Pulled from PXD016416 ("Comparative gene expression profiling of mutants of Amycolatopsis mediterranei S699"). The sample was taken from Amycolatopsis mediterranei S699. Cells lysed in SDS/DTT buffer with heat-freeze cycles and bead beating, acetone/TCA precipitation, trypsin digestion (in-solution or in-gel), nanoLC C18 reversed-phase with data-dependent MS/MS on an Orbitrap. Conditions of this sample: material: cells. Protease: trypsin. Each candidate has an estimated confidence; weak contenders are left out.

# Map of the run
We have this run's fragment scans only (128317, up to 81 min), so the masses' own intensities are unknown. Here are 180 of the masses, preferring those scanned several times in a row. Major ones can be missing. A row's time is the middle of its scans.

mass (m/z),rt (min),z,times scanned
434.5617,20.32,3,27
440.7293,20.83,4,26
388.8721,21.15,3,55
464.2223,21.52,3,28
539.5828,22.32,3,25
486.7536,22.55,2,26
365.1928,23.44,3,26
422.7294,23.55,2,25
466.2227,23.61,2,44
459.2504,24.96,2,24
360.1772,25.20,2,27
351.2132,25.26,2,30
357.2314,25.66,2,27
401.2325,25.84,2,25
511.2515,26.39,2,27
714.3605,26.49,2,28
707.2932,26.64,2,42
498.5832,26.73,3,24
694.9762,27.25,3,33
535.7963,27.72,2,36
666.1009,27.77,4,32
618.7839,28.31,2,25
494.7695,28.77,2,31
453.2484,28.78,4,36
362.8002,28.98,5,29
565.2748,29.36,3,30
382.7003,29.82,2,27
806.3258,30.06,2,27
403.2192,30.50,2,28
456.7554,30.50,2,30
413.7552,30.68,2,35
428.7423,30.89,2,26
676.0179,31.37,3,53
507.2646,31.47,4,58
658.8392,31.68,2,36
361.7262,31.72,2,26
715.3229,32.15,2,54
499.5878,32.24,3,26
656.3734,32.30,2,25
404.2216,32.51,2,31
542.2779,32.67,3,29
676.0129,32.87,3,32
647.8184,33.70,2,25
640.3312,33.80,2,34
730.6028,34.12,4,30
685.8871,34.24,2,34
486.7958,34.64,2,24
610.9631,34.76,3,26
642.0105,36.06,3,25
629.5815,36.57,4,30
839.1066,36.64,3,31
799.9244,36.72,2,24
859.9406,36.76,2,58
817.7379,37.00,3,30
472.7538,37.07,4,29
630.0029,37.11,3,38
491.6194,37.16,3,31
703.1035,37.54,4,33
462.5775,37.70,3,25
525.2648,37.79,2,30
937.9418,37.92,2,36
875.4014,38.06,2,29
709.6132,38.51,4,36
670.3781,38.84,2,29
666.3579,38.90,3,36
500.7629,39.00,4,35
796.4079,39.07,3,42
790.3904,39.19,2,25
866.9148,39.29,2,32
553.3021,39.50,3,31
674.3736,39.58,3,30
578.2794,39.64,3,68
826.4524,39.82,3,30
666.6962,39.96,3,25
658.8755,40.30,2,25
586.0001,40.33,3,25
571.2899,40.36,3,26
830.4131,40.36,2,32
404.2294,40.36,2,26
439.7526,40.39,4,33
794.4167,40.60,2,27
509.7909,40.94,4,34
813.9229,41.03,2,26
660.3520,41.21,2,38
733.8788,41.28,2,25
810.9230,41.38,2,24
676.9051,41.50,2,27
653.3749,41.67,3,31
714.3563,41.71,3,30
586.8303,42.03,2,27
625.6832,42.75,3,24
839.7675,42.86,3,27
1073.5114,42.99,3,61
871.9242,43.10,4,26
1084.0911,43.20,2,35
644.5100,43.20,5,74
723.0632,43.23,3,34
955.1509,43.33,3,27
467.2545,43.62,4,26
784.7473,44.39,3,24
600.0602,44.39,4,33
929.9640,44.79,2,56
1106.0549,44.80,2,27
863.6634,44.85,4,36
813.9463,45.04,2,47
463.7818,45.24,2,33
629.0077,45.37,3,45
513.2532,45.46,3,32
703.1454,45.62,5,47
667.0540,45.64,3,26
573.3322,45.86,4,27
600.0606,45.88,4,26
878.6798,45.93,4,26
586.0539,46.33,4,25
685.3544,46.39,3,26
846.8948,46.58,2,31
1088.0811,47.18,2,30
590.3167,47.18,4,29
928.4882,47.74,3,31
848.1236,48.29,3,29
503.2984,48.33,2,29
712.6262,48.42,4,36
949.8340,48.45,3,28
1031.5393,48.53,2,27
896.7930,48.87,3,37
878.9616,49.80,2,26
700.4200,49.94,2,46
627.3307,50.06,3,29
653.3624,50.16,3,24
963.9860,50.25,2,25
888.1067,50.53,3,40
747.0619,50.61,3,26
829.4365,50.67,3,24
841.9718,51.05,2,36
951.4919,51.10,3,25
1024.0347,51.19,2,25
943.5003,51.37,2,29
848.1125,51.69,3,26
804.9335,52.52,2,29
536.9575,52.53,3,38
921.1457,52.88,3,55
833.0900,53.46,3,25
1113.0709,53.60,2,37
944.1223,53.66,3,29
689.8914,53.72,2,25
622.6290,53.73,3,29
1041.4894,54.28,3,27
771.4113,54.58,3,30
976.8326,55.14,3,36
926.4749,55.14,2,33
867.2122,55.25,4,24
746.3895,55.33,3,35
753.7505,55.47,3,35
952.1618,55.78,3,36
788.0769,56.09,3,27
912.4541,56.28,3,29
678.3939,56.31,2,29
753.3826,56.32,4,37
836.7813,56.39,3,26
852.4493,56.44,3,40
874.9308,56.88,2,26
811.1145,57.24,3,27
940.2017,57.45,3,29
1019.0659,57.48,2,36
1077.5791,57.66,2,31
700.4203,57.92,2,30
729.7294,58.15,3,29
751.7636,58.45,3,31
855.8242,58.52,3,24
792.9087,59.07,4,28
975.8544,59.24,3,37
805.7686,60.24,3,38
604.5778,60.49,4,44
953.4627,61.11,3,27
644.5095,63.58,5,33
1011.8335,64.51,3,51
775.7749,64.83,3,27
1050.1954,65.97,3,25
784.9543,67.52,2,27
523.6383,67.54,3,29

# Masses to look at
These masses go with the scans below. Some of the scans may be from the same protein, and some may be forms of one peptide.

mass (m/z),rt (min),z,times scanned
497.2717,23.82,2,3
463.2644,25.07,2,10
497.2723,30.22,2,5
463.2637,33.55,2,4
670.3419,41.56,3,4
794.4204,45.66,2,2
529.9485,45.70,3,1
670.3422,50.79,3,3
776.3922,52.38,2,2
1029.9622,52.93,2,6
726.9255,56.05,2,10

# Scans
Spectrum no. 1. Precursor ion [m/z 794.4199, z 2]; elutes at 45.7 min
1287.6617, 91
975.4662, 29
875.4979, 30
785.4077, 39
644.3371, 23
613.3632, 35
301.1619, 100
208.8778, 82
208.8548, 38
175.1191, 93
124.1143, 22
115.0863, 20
Peptide matches:
1. GSRPWEYVPELVR - good, 90%
From: Isochorismatase (RAM_26085, A0A9R0UAC5)
Fragment assignments:
1287.6617, 91 [y10]
975.4662, 29 [b8]
875.4979, 30 [y7]
785.4077, 39 [precursor-H2O^2]
644.3371, 23 [y10^2]
613.3632, 35 [y5]
301.1619, 100 [b3]
208.8778, 82 [?]
208.8548, 38 [?]
175.1191, 93 [y1]
124.1143, 22 [?]
115.0863, 20 [?]

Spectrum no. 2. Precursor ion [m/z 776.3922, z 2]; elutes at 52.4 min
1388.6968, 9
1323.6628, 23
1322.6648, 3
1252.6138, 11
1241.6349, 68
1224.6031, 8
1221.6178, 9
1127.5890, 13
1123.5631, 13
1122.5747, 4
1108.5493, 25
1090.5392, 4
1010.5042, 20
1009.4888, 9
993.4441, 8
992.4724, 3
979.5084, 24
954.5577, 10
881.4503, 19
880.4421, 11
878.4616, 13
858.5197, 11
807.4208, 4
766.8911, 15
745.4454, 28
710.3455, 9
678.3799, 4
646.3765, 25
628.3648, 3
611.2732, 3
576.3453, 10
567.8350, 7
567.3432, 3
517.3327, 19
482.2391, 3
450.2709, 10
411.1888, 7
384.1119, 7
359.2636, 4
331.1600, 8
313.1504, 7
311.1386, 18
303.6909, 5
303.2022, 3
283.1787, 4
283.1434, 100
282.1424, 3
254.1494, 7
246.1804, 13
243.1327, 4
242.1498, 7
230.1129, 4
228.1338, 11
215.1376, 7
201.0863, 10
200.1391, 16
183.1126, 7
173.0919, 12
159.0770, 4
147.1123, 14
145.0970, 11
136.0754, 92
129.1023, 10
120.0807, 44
Peptide matches:
1. TAGTLETAEVEFGVK - good, 90%
From: Isochorismatase (RAM_26085, A0A9R0UAC5)
Fragment assignments:
1388.6968, 9 [?]
1323.6628, 23 [?]
1322.6648, 3 [?]
1252.6138, 11 [?]
1241.6349, 68 [?]
1224.6031, 8 [?]
1221.6178, 9 [?]
1127.5890, 13 [?]
1123.5631, 13 [?]
1122.5747, 4 [?]
1108.5493, 25 [y10]
1090.5392, 4 [y10-H2O]
1010.5042, 20 [?]
1009.4888, 9 [?]
993.4441, 8 [?]
992.4724, 3 [?]
979.5084, 24 [y9]
954.5577, 10 [?]
881.4503, 19 [?]
880.4421, 11 [?]
878.4616, 13 [y8]
858.5197, 11 [?]
807.4208, 4 [y7]
766.8911, 15 [?]
745.4454, 28 [?]
710.3455, 9 [?]
678.3799, 4 [y6]
646.3765, 25 [?]
628.3648, 3 [?]
611.2732, 3 [?]
576.3453, 10 [?]
567.8350, 7 [?]
567.3432, 3 [?]
517.3327, 19 [?]
482.2391, 3 [?]
450.2709, 10 [y4]
411.1888, 7 [?]
384.1119, 7 [?]
359.2636, 4 [?]
331.1600, 8 [b4]
313.1504, 7 [b4-H2O]
311.1386, 18 [?]
303.6909, 5 [?]
303.2022, 3 [y3]
283.1787, 4 [?]
283.1434, 100 [?]
282.1424, 3 [?]
254.1494, 7 [?]
246.1804, 13 [y2]
243.1327, 4 [?]
242.1498, 7 [?]
230.1129, 4 [b3]
228.1338, 11 [?]
215.1376, 7 [?]
201.0863, 10 [?]
200.1391, 16 [?]
183.1126, 7 [?]
173.0919, 12 [b2]
159.0770, 4 [?]
147.1123, 14 [y1]
145.0970, 11 [a2]
136.0754, 92 [?]
129.1023, 10 [y1-H2O]
120.0807, 44 [imm(F)]
Looks chimeric with: QVAELEGIVESGYR/2 at m/z 775.40, with 228.13: b2, 611.27: y5, 710.35: y6, 1009.49: y9, 1122.57: y10

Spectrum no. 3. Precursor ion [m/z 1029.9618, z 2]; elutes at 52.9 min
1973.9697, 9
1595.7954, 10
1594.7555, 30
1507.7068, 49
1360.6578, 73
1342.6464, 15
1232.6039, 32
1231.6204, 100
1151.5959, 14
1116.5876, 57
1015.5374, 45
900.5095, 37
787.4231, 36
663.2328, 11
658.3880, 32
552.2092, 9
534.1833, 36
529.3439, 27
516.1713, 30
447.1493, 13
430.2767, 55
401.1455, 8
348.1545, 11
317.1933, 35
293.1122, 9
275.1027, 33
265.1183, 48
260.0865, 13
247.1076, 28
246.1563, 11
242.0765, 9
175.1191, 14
Peptide matches:
1. EYGDSFEDTDLEEVLAAR - firm, 99%
From: Isochorismatase (RAM_26085, A0A9R0UAC5)
Fragment assignments:
1973.9697, 9 [?]
1595.7954, 10 [?]
1594.7555, 30 [y14]
1507.7068, 49 [y13]
1360.6578, 73 [y12]
1342.6464, 15 [y12-H2O]
1232.6039, 32 [?]
1231.6204, 100 [y11]
1151.5959, 14 [?]
1116.5876, 57 [y10]
1015.5374, 45 [y9]
900.5095, 37 [y8]
787.4231, 36 [y7]
663.2328, 11 [?]
658.3880, 32 [y6]
552.2092, 9 [?]
534.1833, 36 [b5-H2O]
529.3439, 27 [y5]
516.1713, 30 [?]
447.1493, 13 [b4-H2O]
430.2767, 55 [y4]
401.1455, 8 [?]
348.1545, 11 [?]
317.1933, 35 [y3]
293.1122, 9 [b2]
275.1027, 33 [b2-H2O]
265.1183, 48 [a2]
260.0865, 13 [int GDS]
247.1076, 28 [?]
246.1563, 11 [y2]
242.0765, 9 [int GDS-H2O]
175.1191, 14 [y1]

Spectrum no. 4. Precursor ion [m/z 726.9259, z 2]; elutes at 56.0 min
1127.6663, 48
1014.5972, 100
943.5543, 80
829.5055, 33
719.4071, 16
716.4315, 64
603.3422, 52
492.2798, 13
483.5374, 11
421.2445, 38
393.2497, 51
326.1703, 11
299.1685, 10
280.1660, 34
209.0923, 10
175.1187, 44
Peptide matches:
1. EPVLANIITLVDR - firm, 99%
From: Isochorismatase (RAM_26085, A0A9R0UAC5)
Fragment assignments:
1127.6663, 48 [y10]
1014.5972, 100 [y9]
943.5543, 80 [y8]
829.5055, 33 [y7]
719.4071, 16 [b7-H2O]
716.4315, 64 [y6]
603.3422, 52 [y5]
492.2798, 13 [b5-H2O]
483.5374, 11 [?]
421.2445, 38 [b4-H2O]
393.2497, 51 [?]
326.1703, 11 [b3]
299.1685, 10 [int LAN]
280.1660, 34 [?]
209.0923, 10 [b2-H2O]
175.1187, 44 [y1]

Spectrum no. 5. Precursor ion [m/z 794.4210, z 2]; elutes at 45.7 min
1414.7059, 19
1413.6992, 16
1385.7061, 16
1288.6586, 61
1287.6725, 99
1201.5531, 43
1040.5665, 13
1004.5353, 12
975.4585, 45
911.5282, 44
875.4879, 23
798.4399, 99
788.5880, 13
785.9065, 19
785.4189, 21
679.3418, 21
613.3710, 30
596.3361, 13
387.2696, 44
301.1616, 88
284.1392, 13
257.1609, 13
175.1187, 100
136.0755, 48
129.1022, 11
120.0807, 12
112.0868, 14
The same precursor as scan 1 and at about the same time. Shared peaks include scan 1's b3, b8, y1, y5, y7 and y10.
Peptide matches:
1. GSRPWEYVPELVR - firm, 99%
From: Isochorismatase (RAM_26085, A0A9R0UAC5)
Fragment assignments:
1414.7059, 19 [b12 iso1]
1413.6992, 16 [b12]
1385.7061, 16 [a12]
1288.6586, 61 [?]
1287.6725, 99 [y10]
1201.5531, 43 [b10]
1040.5665, 13 [?]
1004.5353, 12 [y8]
975.4585, 45 [b8]
911.5282, 44 [?]
875.4879, 23 [y7]
798.4399, 99 [?]
788.5880, 13 [?]
785.9065, 19 [precursor-NH3^2]
785.4189, 21 [precursor-H2O^2]
679.3418, 21 [?]
613.3710, 30 [y5]
596.3361, 13 [y5-NH3]
387.2696, 44 [y3]
301.1616, 88 [b3]
284.1392, 13 [b3-NH3]
257.1609, 13 [y2-NH3]
175.1187, 100 [y1]
136.0755, 48 [imm(Y)]
129.1022, 11 [?]
120.0807, 12 [?]
112.0868, 14 [imm(R-NH3)]

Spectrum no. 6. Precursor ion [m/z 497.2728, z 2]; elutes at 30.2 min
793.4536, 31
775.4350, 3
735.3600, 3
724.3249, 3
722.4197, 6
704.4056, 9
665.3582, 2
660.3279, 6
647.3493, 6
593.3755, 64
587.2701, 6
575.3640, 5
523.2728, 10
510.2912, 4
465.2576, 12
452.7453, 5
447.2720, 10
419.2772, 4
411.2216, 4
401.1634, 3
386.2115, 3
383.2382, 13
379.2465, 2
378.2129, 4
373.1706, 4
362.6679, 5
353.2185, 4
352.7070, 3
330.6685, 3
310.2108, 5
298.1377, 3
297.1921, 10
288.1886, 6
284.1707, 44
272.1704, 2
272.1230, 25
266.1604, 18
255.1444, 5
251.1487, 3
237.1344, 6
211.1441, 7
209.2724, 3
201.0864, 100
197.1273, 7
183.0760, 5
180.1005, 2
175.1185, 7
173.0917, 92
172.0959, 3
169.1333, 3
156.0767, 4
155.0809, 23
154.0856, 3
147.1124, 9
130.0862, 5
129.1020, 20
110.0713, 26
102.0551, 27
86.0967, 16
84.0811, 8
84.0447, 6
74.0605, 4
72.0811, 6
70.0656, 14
Peptide matches:
1. AEAEPLVHK - firm, 99%
From: Isochorismatase (RAM_26085, A0A9R0UAC5)
Fragment assignments:
793.4536, 31 [y7]
775.4350, 3 [?]
735.3600, 3 [?]
724.3249, 3 [?]
722.4197, 6 [y6]
704.4056, 9 [y6-H2O]
665.3582, 2 [?]
660.3279, 6 [?]
647.3493, 6 [?]
593.3755, 64 [y5]
587.2701, 6 [?]
575.3640, 5 [?]
523.2728, 10 [?]
510.2912, 4 [?]
465.2576, 12 [?]
452.7453, 5 [y8-H2O^2]
447.2720, 10 [int PLVH]
419.2772, 4 [?]
411.2216, 4 [int AEPL]
401.1634, 3 [b4]
386.2115, 3 [?]
383.2382, 13 [y3]
379.2465, 2 [?]
378.2129, 4 [?]
373.1706, 4 [a4]
362.6679, 5 [?]
353.2185, 4 [?]
352.7070, 3 [y6-H2O^2]
330.6685, 3 [?]
310.2108, 5 [int PLV]
298.1377, 3 [int AEP]
297.1921, 10 [y5^2]
288.1886, 6 [?]
284.1707, 44 [y2]
272.1704, 2 [?]
272.1230, 25 [b3]
266.1604, 18 [y2-H2O]
255.1444, 5 [?]
251.1487, 3 [?]
237.1344, 6 [int VH]
211.1441, 7 [int PL]
209.2724, 3 [?]
201.0864, 100 [b2]
197.1273, 7 [?]
183.0760, 5 [b2-H2O]
180.1005, 2 [?]
175.1185, 7 [?]
173.0917, 92 [a2]
172.0959, 3 [?]
169.1333, 3 [?]
156.0767, 4 [?]
155.0809, 23 [?]
154.0856, 3 [?]
147.1124, 9 [y1]
130.0862, 5 [y1-NH3]
129.1020, 20 [y1-H2O]
110.0713, 26 [imm(H)]
102.0551, 27 [imm(E)]
86.0967, 16 [imm(L/I)]
84.0811, 8 [imm(K-NH3)]
84.0447, 6 [imm(E-H2O)]
74.0605, 4 [?]
72.0811, 6 [imm(V)]
70.0656, 14 [imm(P)]

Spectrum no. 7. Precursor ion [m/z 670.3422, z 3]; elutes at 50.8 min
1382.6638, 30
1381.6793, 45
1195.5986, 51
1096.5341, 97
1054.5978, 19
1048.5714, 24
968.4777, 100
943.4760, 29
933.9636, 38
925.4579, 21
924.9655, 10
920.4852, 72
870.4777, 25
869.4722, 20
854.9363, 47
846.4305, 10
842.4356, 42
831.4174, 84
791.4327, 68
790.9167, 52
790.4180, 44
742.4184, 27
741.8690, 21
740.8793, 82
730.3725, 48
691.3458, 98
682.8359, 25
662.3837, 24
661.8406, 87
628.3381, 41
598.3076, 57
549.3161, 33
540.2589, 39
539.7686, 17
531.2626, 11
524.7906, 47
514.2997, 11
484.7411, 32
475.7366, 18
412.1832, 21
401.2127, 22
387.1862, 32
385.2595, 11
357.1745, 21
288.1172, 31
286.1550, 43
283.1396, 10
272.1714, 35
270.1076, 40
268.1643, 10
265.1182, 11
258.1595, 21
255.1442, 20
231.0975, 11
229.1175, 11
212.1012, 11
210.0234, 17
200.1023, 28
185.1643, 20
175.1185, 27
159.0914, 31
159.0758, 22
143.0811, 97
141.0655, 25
Peptide matches:
1. AAGTEVVWVQHTSEELPR - firm, 99%
From: Isochorismatase (RAM_26085, A0A9R0UAC5)
Fragment assignments:
1382.6638, 30 [?]
1381.6793, 45 [y11]
1195.5986, 51 [y10]
1096.5341, 97 [y9]
1054.5978, 19 [?]
1048.5714, 24 [?]
968.4777, 100 [y8]
943.4760, 29 [?]
933.9636, 38 [y16^2]
925.4579, 21 [y16-NH3^2]
924.9655, 10 [y16-H2O^2]
920.4852, 72 [?]
870.4777, 25 [?]
869.4722, 20 [?]
854.9363, 47 [y14^2]
846.4305, 10 [y14-NH3^2]
842.4356, 42 [?]
831.4174, 84 [y7]
791.4327, 68 [?]
790.9167, 52 [y13^2 iso1]
790.4180, 44 [y13^2]
742.4184, 27 [?]
741.8690, 21 [?]
740.8793, 82 [y12^2]
730.3725, 48 [y6]
691.3458, 98 [y11^2]
682.8359, 25 [y11-NH3^2]
662.3837, 24 [?]
661.8406, 87 [?]
628.3381, 41 [?]
598.3076, 57 [y10^2]
549.3161, 33 [?]
540.2589, 39 [y9-NH3^2]
539.7686, 17 [y9-H2O^2]
531.2626, 11 [?]
524.7906, 47 [?]
514.2997, 11 [y4]
484.7411, 32 [y8^2]
475.7366, 18 [y8-H2O^2]
412.1832, 21 [b5-H2O]
401.2127, 22 [?]
387.1862, 32 [int GTEV]
385.2595, 11 [y3]
357.1745, 21 [y6-NH3^2]
288.1172, 31 [int GTE]
286.1550, 43 [int VW]
283.1396, 10 [b4-H2O]
272.1714, 35 [y2]
270.1076, 40 [int GTE-H2O]
268.1643, 10 [?]
265.1182, 11 [?]
258.1595, 21 [int VW-CO]
255.1442, 20 [y2-NH3]
231.0975, 11 [int TE]
229.1175, 11 [int EV]
212.1012, 11 [?]
210.0234, 17 [?]
200.1023, 28 [b3]
185.1643, 20 [?]
175.1185, 27 [y1]
159.0914, 31 [imm(W)]
159.0758, 22 [int GT]
143.0811, 97 [b2]
141.0655, 25 [int GT-H2O]

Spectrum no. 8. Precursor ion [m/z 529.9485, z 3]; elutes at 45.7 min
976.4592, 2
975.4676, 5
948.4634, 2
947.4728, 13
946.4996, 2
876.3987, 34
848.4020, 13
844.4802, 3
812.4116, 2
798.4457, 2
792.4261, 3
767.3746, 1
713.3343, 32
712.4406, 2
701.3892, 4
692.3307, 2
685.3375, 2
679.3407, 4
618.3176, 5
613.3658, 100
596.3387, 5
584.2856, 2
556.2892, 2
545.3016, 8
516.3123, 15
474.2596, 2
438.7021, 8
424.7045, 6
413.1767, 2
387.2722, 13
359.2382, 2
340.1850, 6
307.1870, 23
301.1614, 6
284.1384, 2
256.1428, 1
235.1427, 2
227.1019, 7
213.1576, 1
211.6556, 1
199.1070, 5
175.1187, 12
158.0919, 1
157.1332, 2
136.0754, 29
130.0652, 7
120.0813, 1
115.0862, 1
The same neutral mass as scan 1, in a different charge state and at about the same time. Recurring here: that scan's b3, b8, y1 and y5.
Peptide matches:
1. GSRPWEYVPELVR - firm, 99%
From: Isochorismatase (RAM_26085, A0A9R0UAC5)
Fragment assignments:
976.4592, 2 [?]
975.4676, 5 [b8]
948.4634, 2 [?]
947.4728, 13 [a8]
946.4996, 2 [?]
876.3987, 34 [b7]
848.4020, 13 [a7]
844.4802, 3 [?]
812.4116, 2 [?]
798.4457, 2 [?]
792.4261, 3 [?]
767.3746, 1 [?]
713.3343, 32 [b6]
712.4406, 2 [y6]
701.3892, 4 [?]
692.3307, 2 [?]
685.3375, 2 [a6]
679.3407, 4 [?]
618.3176, 5 [?]
613.3658, 100 [y5]
596.3387, 5 [y5-NH3]
584.2856, 2 [?]
556.2892, 2 [?]
545.3016, 8 [?]
516.3123, 15 [y4]
474.2596, 2 [?]
438.7021, 8 [b7^2]
424.7045, 6 [?]
413.1767, 2 [?]
387.2722, 13 [y3]
359.2382, 2 [?]
340.1850, 6 [int PEL]
307.1870, 23 [y5^2]
301.1614, 6 [b3]
284.1384, 2 [b3-NH3]
256.1428, 1 [?]
235.1427, 2 [?]
227.1019, 7 [int PE]
213.1576, 1 [int LV]
211.6556, 1 [?]
199.1070, 5 [int PE-CO]
175.1187, 12 [y1]
158.0919, 1 [y1-NH3]
157.1332, 2 [?]
136.0754, 29 [imm(Y)]
130.0652, 7 [?]
120.0813, 1 [?]
115.0862, 1 [?]
Looks chimeric with: ALLDHELPGVADAIR/3 at m/z 530.63, with 359.24: y3, 545.30: y5, 679.34: b6, 701.39: y7, 792.43: b7, 798.45: y8, 946.50: b9

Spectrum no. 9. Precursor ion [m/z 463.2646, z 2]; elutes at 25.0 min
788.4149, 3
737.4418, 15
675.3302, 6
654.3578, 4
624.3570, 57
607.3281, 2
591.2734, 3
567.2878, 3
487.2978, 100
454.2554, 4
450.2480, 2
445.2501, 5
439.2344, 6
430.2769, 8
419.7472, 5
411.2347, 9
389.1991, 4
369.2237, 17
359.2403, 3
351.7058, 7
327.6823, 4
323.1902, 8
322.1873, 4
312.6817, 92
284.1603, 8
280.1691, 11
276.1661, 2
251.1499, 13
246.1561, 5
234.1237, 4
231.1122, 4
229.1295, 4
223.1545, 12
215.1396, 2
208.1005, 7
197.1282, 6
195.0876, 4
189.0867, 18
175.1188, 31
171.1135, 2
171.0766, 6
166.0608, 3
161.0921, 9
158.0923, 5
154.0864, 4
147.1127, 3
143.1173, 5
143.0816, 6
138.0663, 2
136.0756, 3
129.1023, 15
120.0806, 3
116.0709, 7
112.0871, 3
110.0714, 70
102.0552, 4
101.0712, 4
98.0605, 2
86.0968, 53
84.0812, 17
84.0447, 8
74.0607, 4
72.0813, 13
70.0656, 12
Peptide matches:
1. STLHGALAR - firm, 99%
From: Isochorismatase (RAM_26085, A0A9R0UAC5)
Fragment assignments:
788.4149, 3 [?]
737.4418, 15 [y7]
675.3302, 6 [?]
654.3578, 4 [?]
624.3570, 57 [y6]
607.3281, 2 [y6-NH3]
591.2734, 3 [?]
567.2878, 3 [b6]
487.2978, 100 [y5]
454.2554, 4 [precursor-H2O^2]
450.2480, 2 [?]
445.2501, 5 [?]
439.2344, 6 [b4]
430.2769, 8 [y4]
419.7472, 5 [y8^2]
411.2347, 9 [y8-NH3^2]
389.1991, 4 [?]
369.2237, 17 [y7^2]
359.2403, 3 [y3]
351.7058, 7 [?]
327.6823, 4 [?]
323.1902, 8 [?]
322.1873, 4 [?]
312.6817, 92 [y6^2]
284.1603, 8 [b3-H2O]
280.1691, 11 [?]
276.1661, 2 [?]
251.1499, 13 [int LH]
246.1561, 5 [y2]
234.1237, 4 [?]
231.1122, 4 [?]
229.1295, 4 [y2-NH3]
223.1545, 12 [int LH-CO]
215.1396, 2 [int TL]
208.1005, 7 [?]
197.1282, 6 [int TL-H2O]
195.0876, 4 [int HG]
189.0867, 18 [b2]
175.1188, 31 [y1]
171.1135, 2 [?]
171.0766, 6 [b2-H2O]
166.0608, 3 [?]
161.0921, 9 [a2]
158.0923, 5 [y1-NH3]
154.0864, 4 [?]
147.1127, 3 [?]
143.1173, 5 [?]
143.0816, 6 [?]
138.0663, 2 [?]
136.0756, 3 [?]
129.1023, 15 [?]
120.0806, 3 [?]
116.0709, 7 [?]
112.0871, 3 [imm(R-NH3)]
110.0714, 70 [imm(H)]
102.0552, 4 [?]
101.0712, 4 [?]
98.0605, 2 [?]
86.0968, 53 [imm(L/I)]
84.0812, 17 [?]
84.0447, 8 [?]
74.0607, 4 [imm(T)]
72.0813, 13 [?]
70.0656, 12 [?]

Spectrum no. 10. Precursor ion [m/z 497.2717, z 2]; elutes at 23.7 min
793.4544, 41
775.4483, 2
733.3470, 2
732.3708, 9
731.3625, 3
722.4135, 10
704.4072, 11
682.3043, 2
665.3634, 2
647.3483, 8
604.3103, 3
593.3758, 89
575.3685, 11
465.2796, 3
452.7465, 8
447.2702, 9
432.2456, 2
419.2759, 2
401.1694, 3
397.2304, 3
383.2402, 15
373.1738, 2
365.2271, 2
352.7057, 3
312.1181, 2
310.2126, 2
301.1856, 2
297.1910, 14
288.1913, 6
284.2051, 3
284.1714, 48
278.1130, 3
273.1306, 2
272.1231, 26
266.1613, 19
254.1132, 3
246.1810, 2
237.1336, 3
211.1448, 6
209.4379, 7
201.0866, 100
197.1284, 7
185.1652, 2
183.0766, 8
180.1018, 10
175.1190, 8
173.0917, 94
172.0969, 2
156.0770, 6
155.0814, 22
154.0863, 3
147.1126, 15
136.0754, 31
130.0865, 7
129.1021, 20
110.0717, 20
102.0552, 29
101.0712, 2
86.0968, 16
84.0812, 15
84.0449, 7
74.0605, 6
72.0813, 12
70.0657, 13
Same precursor as scan 6, but 7 min earlier. The peaks in common include that scan's b4, y1, y2, y3, y5, y5^2, y6 and y7.
Peptide matches:
1. AEAEPLVHK - firm, 99%
From: Isochorismatase (RAM_26085, A0A9R0UAC5)
Fragment assignments:
793.4544, 41 [y7]
775.4483, 2 [y7-H2O]
733.3470, 2 [?]
732.3708, 9 [?]
731.3625, 3 [?]
722.4135, 10 [y6]
704.4072, 11 [y6-H2O]
682.3043, 2 [?]
665.3634, 2 [?]
647.3483, 8 [?]
604.3103, 3 [?]
593.3758, 89 [y5]
575.3685, 11 [?]
465.2796, 3 [?]
452.7465, 8 [y8-H2O^2]
447.2702, 9 [int PLVH]
432.2456, 2 [?]
419.2759, 2 [?]
401.1694, 3 [b4]
397.2304, 3 [y7^2]
383.2402, 15 [y3]
373.1738, 2 [a4]
365.2271, 2 [y3-H2O]
352.7057, 3 [y6-H2O^2]
312.1181, 2 [?]
310.2126, 2 [int PLV]
301.1856, 2 [?]
297.1910, 14 [y5^2]
288.1913, 6 [?]
284.2051, 3 [?]
284.1714, 48 [y2]
278.1130, 3 [?]
273.1306, 2 [?]
272.1231, 26 [b3]
266.1613, 19 [y2-H2O]
254.1132, 3 [b3-H2O]
246.1810, 2 [?]
237.1336, 3 [int VH]
211.1448, 6 [int PL]
209.4379, 7 [?]
201.0866, 100 [b2]
197.1284, 7 [?]
185.1652, 2 [?]
183.0766, 8 [b2-H2O]
180.1018, 10 [?]
175.1190, 8 [?]
173.0917, 94 [a2]
172.0969, 2 [?]
156.0770, 6 [?]
155.0814, 22 [?]
154.0863, 3 [?]
147.1126, 15 [y1]
136.0754, 31 [?]
130.0865, 7 [y1-NH3]
129.1021, 20 [y1-H2O]
110.0717, 20 [imm(H)]
102.0552, 29 [imm(E)]
101.0712, 2 [?]
86.0968, 16 [imm(L/I)]
84.0812, 15 [imm(K-NH3)]
84.0449, 7 [imm(E-H2O)]
74.0605, 6 [?]
72.0813, 12 [imm(V)]
70.0657, 13 [imm(P)]

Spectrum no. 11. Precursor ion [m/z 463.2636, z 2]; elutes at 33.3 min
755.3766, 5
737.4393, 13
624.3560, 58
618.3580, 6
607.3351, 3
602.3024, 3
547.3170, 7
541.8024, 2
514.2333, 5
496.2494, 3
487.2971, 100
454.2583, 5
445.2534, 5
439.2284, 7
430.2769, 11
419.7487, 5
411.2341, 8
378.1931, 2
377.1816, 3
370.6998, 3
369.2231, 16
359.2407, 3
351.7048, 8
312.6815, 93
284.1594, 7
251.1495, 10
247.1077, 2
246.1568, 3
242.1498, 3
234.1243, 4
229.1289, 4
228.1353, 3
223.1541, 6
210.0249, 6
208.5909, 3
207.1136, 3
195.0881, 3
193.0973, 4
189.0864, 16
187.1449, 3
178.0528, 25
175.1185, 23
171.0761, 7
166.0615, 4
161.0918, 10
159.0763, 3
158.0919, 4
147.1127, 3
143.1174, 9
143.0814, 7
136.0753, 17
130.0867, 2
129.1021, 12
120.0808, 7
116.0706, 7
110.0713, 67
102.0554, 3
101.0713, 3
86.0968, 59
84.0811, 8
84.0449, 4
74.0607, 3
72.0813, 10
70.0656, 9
Same precursor as scan 9, but 8 min later. Shared peaks include that scan's y3, y4, y5, y6, y6^2, y7, y7^2 and y8^2.
Peptide matches:
1. STLHGALAR - firm, 99%
From: Isochorismatase (RAM_26085, A0A9R0UAC5)
Fragment assignments:
755.3766, 5 [?]
737.4393, 13 [y7]
624.3560, 58 [y6]
618.3580, 6 [?]
607.3351, 3 [y6-NH3]
602.3024, 3 [?]
547.3170, 7 [?]
541.8024, 2 [?]
514.2333, 5 [?]
496.2494, 3 [b5]
487.2971, 100 [y5]
454.2583, 5 [precursor-H2O^2]
445.2534, 5 [?]
439.2284, 7 [b4]
430.2769, 11 [y4]
419.7487, 5 [y8^2]
411.2341, 8 [y8-NH3^2]
378.1931, 2 [?]
377.1816, 3 [?]
370.6998, 3 [?]
369.2231, 16 [y7^2]
359.2407, 3 [y3]
351.7048, 8 [?]
312.6815, 93 [y6^2]
284.1594, 7 [b3-H2O]
251.1495, 10 [int LH]
247.1077, 2 [?]
246.1568, 3 [y2]
242.1498, 3 [int GAL]
234.1243, 4 [?]
229.1289, 4 [y2-NH3]
228.1353, 3 [?]
223.1541, 6 [int LH-CO]
210.0249, 6 [?]
208.5909, 3 [?]
207.1136, 3 [?]
195.0881, 3 [int HG]
193.0973, 4 [?]
189.0864, 16 [b2]
187.1449, 3 [?]
178.0528, 25 [?]
175.1185, 23 [y1]
171.0761, 7 [b2-H2O]
166.0615, 4 [?]
161.0918, 10 [a2]
159.0763, 3 [?]
158.0919, 4 [y1-NH3]
147.1127, 3 [?]
143.1174, 9 [?]
143.0814, 7 [?]
136.0753, 17 [?]
130.0867, 2 [?]
129.1021, 12 [?]
120.0808, 7 [?]
116.0706, 7 [?]
110.0713, 67 [imm(H)]
102.0554, 3 [?]
101.0713, 3 [?]
86.0968, 59 [imm(L/I)]
84.0811, 8 [?]
84.0449, 4 [?]
74.0607, 3 [imm(T)]
72.0813, 10 [?]
70.0656, 9 [?]

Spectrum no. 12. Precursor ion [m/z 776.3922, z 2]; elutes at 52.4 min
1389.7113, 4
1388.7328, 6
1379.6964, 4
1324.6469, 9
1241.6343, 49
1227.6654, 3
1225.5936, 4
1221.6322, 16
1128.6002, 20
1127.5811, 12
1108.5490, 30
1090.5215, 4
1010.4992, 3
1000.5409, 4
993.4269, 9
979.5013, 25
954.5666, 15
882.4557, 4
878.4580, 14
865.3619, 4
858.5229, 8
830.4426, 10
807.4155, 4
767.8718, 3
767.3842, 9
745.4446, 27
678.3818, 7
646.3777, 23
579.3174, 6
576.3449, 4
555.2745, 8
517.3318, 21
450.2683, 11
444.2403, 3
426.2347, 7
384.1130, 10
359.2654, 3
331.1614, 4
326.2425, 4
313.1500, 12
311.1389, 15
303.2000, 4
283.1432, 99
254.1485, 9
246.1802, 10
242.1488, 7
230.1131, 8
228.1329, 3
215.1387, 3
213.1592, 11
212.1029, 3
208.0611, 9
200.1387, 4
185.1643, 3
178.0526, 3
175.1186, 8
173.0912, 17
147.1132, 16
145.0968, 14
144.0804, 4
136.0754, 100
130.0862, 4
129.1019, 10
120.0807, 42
Same precursor as scan 2 and at about the same time. Recurring here: that scan's y2, y3, y4, y6, y7, y8, y9 and y10.
Peptide matches:
1. TAGTLETAEVEFGVK - good, 90%
From: Isochorismatase (RAM_26085, A0A9R0UAC5)
Fragment assignments:
1389.7113, 4 [?]
1388.7328, 6 [?]
1379.6964, 4 [y13]
1324.6469, 9 [?]
1241.6343, 49 [?]
1227.6654, 3 [?]
1225.5936, 4 [?]
1221.6322, 16 [y11]
1128.6002, 20 [?]
1127.5811, 12 [?]
1108.5490, 30 [y10]
1090.5215, 4 [y10-H2O]
1010.4992, 3 [?]
1000.5409, 4 [?]
993.4269, 9 [?]
979.5013, 25 [y9]
954.5666, 15 [?]
882.4557, 4 [?]
878.4580, 14 [y8]
865.3619, 4 [?]
858.5229, 8 [?]
830.4426, 10 [?]
807.4155, 4 [y7]
767.8718, 3 [precursor-NH3^2]
767.3842, 9 [precursor-H2O^2]
745.4446, 27 [?]
678.3818, 7 [y6]
646.3777, 23 [?]
579.3174, 6 [y5]
576.3449, 4 [?]
555.2745, 8 [b6-H2O]
517.3318, 21 [?]
450.2683, 11 [y4]
444.2403, 3 [b5]
426.2347, 7 [b5-H2O]
384.1130, 10 [?]
359.2654, 3 [?]
331.1614, 4 [b4]
326.2425, 4 [?]
313.1500, 12 [b4-H2O]
311.1389, 15 [?]
303.2000, 4 [y3]
283.1432, 99 [?]
254.1485, 9 [?]
246.1802, 10 [y2]
242.1488, 7 [?]
230.1131, 8 [b3]
228.1329, 3 [?]
215.1387, 3 [?]
213.1592, 11 [?]
212.1029, 3 [b3-H2O]
208.0611, 9 [?]
200.1387, 4 [?]
185.1643, 3 [?]
178.0526, 3 [?]
175.1186, 8 [?]
173.0912, 17 [b2]
147.1132, 16 [y1]
145.0968, 14 [a2]
144.0804, 4 [?]
136.0754, 100 [?]
130.0862, 4 [y1-NH3]
129.1019, 10 [y1-H2O]
120.0807, 42 [imm(F)]

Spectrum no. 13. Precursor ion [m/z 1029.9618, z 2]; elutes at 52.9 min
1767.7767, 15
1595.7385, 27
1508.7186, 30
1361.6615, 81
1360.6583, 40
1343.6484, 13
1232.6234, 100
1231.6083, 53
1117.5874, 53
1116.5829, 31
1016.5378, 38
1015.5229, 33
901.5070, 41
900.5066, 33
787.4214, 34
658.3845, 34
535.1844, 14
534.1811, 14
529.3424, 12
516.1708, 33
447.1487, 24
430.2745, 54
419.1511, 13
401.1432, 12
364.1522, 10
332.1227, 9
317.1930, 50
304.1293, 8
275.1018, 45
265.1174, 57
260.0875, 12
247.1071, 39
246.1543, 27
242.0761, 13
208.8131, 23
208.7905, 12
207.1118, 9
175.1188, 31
Same precursor as scan 3 and at about the same time. Recurring here: scan 3's y5, y6, y7, y8, y9, y10, y11 and y12.
Peptide matches:
1. EYGDSFEDTDLEEVLAAR - firm, 99%
From: Isochorismatase (RAM_26085, A0A9R0UAC5)
Fragment assignments:
1767.7767, 15 [?]
1595.7385, 27 [?]
1508.7186, 30 [?]
1361.6615, 81 [?]
1360.6583, 40 [y12]
1343.6484, 13 [?]
1232.6234, 100 [?]
1231.6083, 53 [y11]
1117.5874, 53 [?]
1116.5829, 31 [y10]
1016.5378, 38 [?]
1015.5229, 33 [y9]
901.5070, 41 [?]
900.5066, 33 [y8]
787.4214, 34 [y7]
658.3845, 34 [y6]
535.1844, 14 [?]
534.1811, 14 [b5-H2O]
529.3424, 12 [y5]
516.1708, 33 [?]
447.1487, 24 [b4-H2O]
430.2745, 54 [y4]
419.1511, 13 [?]
401.1432, 12 [?]
364.1522, 10 [?]
332.1227, 9 [b3-H2O]
317.1930, 50 [y3]
304.1293, 8 [?]
275.1018, 45 [b2-H2O]
265.1174, 57 [a2]
260.0875, 12 [int GDS]
247.1071, 39 [?]
246.1543, 27 [y2]
242.0761, 13 [int GDS-H2O]
208.8131, 23 [?]
208.7905, 12 [?]
207.1118, 9 [?]
175.1188, 31 [y1]

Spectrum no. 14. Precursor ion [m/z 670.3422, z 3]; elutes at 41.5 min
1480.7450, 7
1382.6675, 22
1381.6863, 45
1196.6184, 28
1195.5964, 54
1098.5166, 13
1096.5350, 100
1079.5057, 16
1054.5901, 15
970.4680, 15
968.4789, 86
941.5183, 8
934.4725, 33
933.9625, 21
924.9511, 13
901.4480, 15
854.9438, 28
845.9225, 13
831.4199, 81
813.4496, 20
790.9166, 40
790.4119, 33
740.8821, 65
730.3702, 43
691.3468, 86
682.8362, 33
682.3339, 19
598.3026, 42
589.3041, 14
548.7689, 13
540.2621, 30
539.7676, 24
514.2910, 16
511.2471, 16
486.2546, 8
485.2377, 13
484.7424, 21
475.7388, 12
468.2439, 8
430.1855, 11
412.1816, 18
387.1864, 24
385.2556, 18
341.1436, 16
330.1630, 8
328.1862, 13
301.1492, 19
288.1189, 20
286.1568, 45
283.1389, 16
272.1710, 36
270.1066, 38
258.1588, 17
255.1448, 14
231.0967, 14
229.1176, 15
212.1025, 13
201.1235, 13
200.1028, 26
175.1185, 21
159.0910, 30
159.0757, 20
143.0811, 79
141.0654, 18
Same precursor as scan 7, but 9 min earlier. Shared peaks include scan 7's y10, y10^2, y11, y11^2, y12^2, y13^2, y14^2 and y16^2.
Peptide matches:
1. AAGTEVVWVQHTSEELPR - firm, 99%
From: Isochorismatase (RAM_26085, A0A9R0UAC5)
Fragment assignments:
1480.7450, 7 [y12]
1382.6675, 22 [?]
1381.6863, 45 [y11]
1196.6184, 28 [?]
1195.5964, 54 [y10]
1098.5166, 13 [?]
1096.5350, 100 [y9]
1079.5057, 16 [y9-NH3]
1054.5901, 15 [?]
970.4680, 15 [?]
968.4789, 86 [y8]
941.5183, 8 [?]
934.4725, 33 [y16^2 iso1]
933.9625, 21 [y16^2]
924.9511, 13 [y16-H2O^2]
901.4480, 15 [?]
854.9438, 28 [y14^2]
845.9225, 13 [y14-H2O^2]
831.4199, 81 [y7]
813.4496, 20 [?]
790.9166, 40 [y13^2 iso1]
790.4119, 33 [y13^2]
740.8821, 65 [y12^2]
730.3702, 43 [y6]
691.3468, 86 [y11^2]
682.8362, 33 [y11-NH3^2]
682.3339, 19 [y11-H2O^2]
598.3026, 42 [y10^2]
589.3041, 14 [y10-H2O^2]
548.7689, 13 [y9^2]
540.2621, 30 [y9-NH3^2]
539.7676, 24 [y9-H2O^2]
514.2910, 16 [y4]
511.2471, 16 [b6-H2O]
486.2546, 8 [?]
485.2377, 13 [?]
484.7424, 21 [y8^2]
475.7388, 12 [y8-H2O^2]
468.2439, 8 [?]
430.1855, 11 [b5]
412.1816, 18 [b5-H2O]
387.1864, 24 [int GTEV]
385.2556, 18 [y3]
341.1436, 16 [?]
330.1630, 8 [int TEV]
328.1862, 13 [int EVV]
301.1492, 19 [b4]
288.1189, 20 [int GTE]
286.1568, 45 [int VW]
283.1389, 16 [b4-H2O]
272.1710, 36 [y2]
270.1066, 38 [int GTE-H2O]
258.1588, 17 [int VW-CO]
255.1448, 14 [y2-NH3]
231.0967, 14 [int TE]
229.1176, 15 [int EV]
212.1025, 13 [?]
201.1235, 13 [int EV-CO]
200.1028, 26 [b3]
175.1185, 21 [y1]
159.0910, 30 [imm(W)]
159.0757, 20 [int GT]
143.0811, 79 [b2]
141.0654, 18 [int GT-H2O]

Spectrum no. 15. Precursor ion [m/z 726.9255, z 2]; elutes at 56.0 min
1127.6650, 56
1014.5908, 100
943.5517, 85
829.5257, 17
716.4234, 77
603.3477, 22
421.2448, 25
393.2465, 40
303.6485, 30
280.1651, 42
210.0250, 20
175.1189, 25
Same precursor as scan 4 and at about the same time. Recurring here: scan 4's y1, y5, y6, y8, y9 and y10.
Peptide matches:
1. EPVLANIITLVDR - firm, 99%
From: Isochorismatase (RAM_26085, A0A9R0UAC5)
Fragment assignments:
1127.6650, 56 [y10]
1014.5908, 100 [y9]
943.5517, 85 [y8]
829.5257, 17 [y7]
716.4234, 77 [y6]
603.3477, 22 [y5]
421.2448, 25 [b4-H2O]
393.2465, 40 [?]
303.6485, 30 [?]
280.1651, 42 [?]
210.0250, 20 [?]
175.1189, 25 [y1]

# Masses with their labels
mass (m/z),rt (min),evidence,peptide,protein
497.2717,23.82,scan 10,AEAEPLVHK,Isochorismatase (A0A9R0UAC5)
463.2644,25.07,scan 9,STLHGALAR,Isochorismatase (A0A9R0UAC5)
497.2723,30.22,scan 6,AEAEPLVHK,Isochorismatase (A0A9R0UAC5)
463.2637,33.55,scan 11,STLHGALAR,Isochorismatase (A0A9R0UAC5)
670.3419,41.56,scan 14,AAGTEVVWVQHTSEELPR,Isochorismatase (A0A9R0UAC5)
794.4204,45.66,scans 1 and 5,GSRPWEYVPELVR,Isochorismatase (A0A9R0UAC5)
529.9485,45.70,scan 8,GSRPWEYVPELVR,Isochorismatase (A0A9R0UAC5)
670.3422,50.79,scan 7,AAGTEVVWVQHTSEELPR,Isochorismatase (A0A9R0UAC5)
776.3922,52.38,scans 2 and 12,TAGTLETAEVEFGVK,Isochorismatase (A0A9R0UAC5)
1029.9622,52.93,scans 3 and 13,EYGDSFEDTDLEEVLAAR,Isochorismatase (A0A9R0UAC5)
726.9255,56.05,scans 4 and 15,EPVLANIITLVDR,Isochorismatase (A0A9R0UAC5)

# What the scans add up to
- Scans 1, 2, 3, 4, 5, 6, 7, 8, 9, 10, 11, 12, 13, 14 and 15: 7 peptides of Isochorismatase (RAM_26085, A0A9R0UAC5). These scans cover residues 29-41, 44-101, 119-127 and 171-185 of its 188 residues.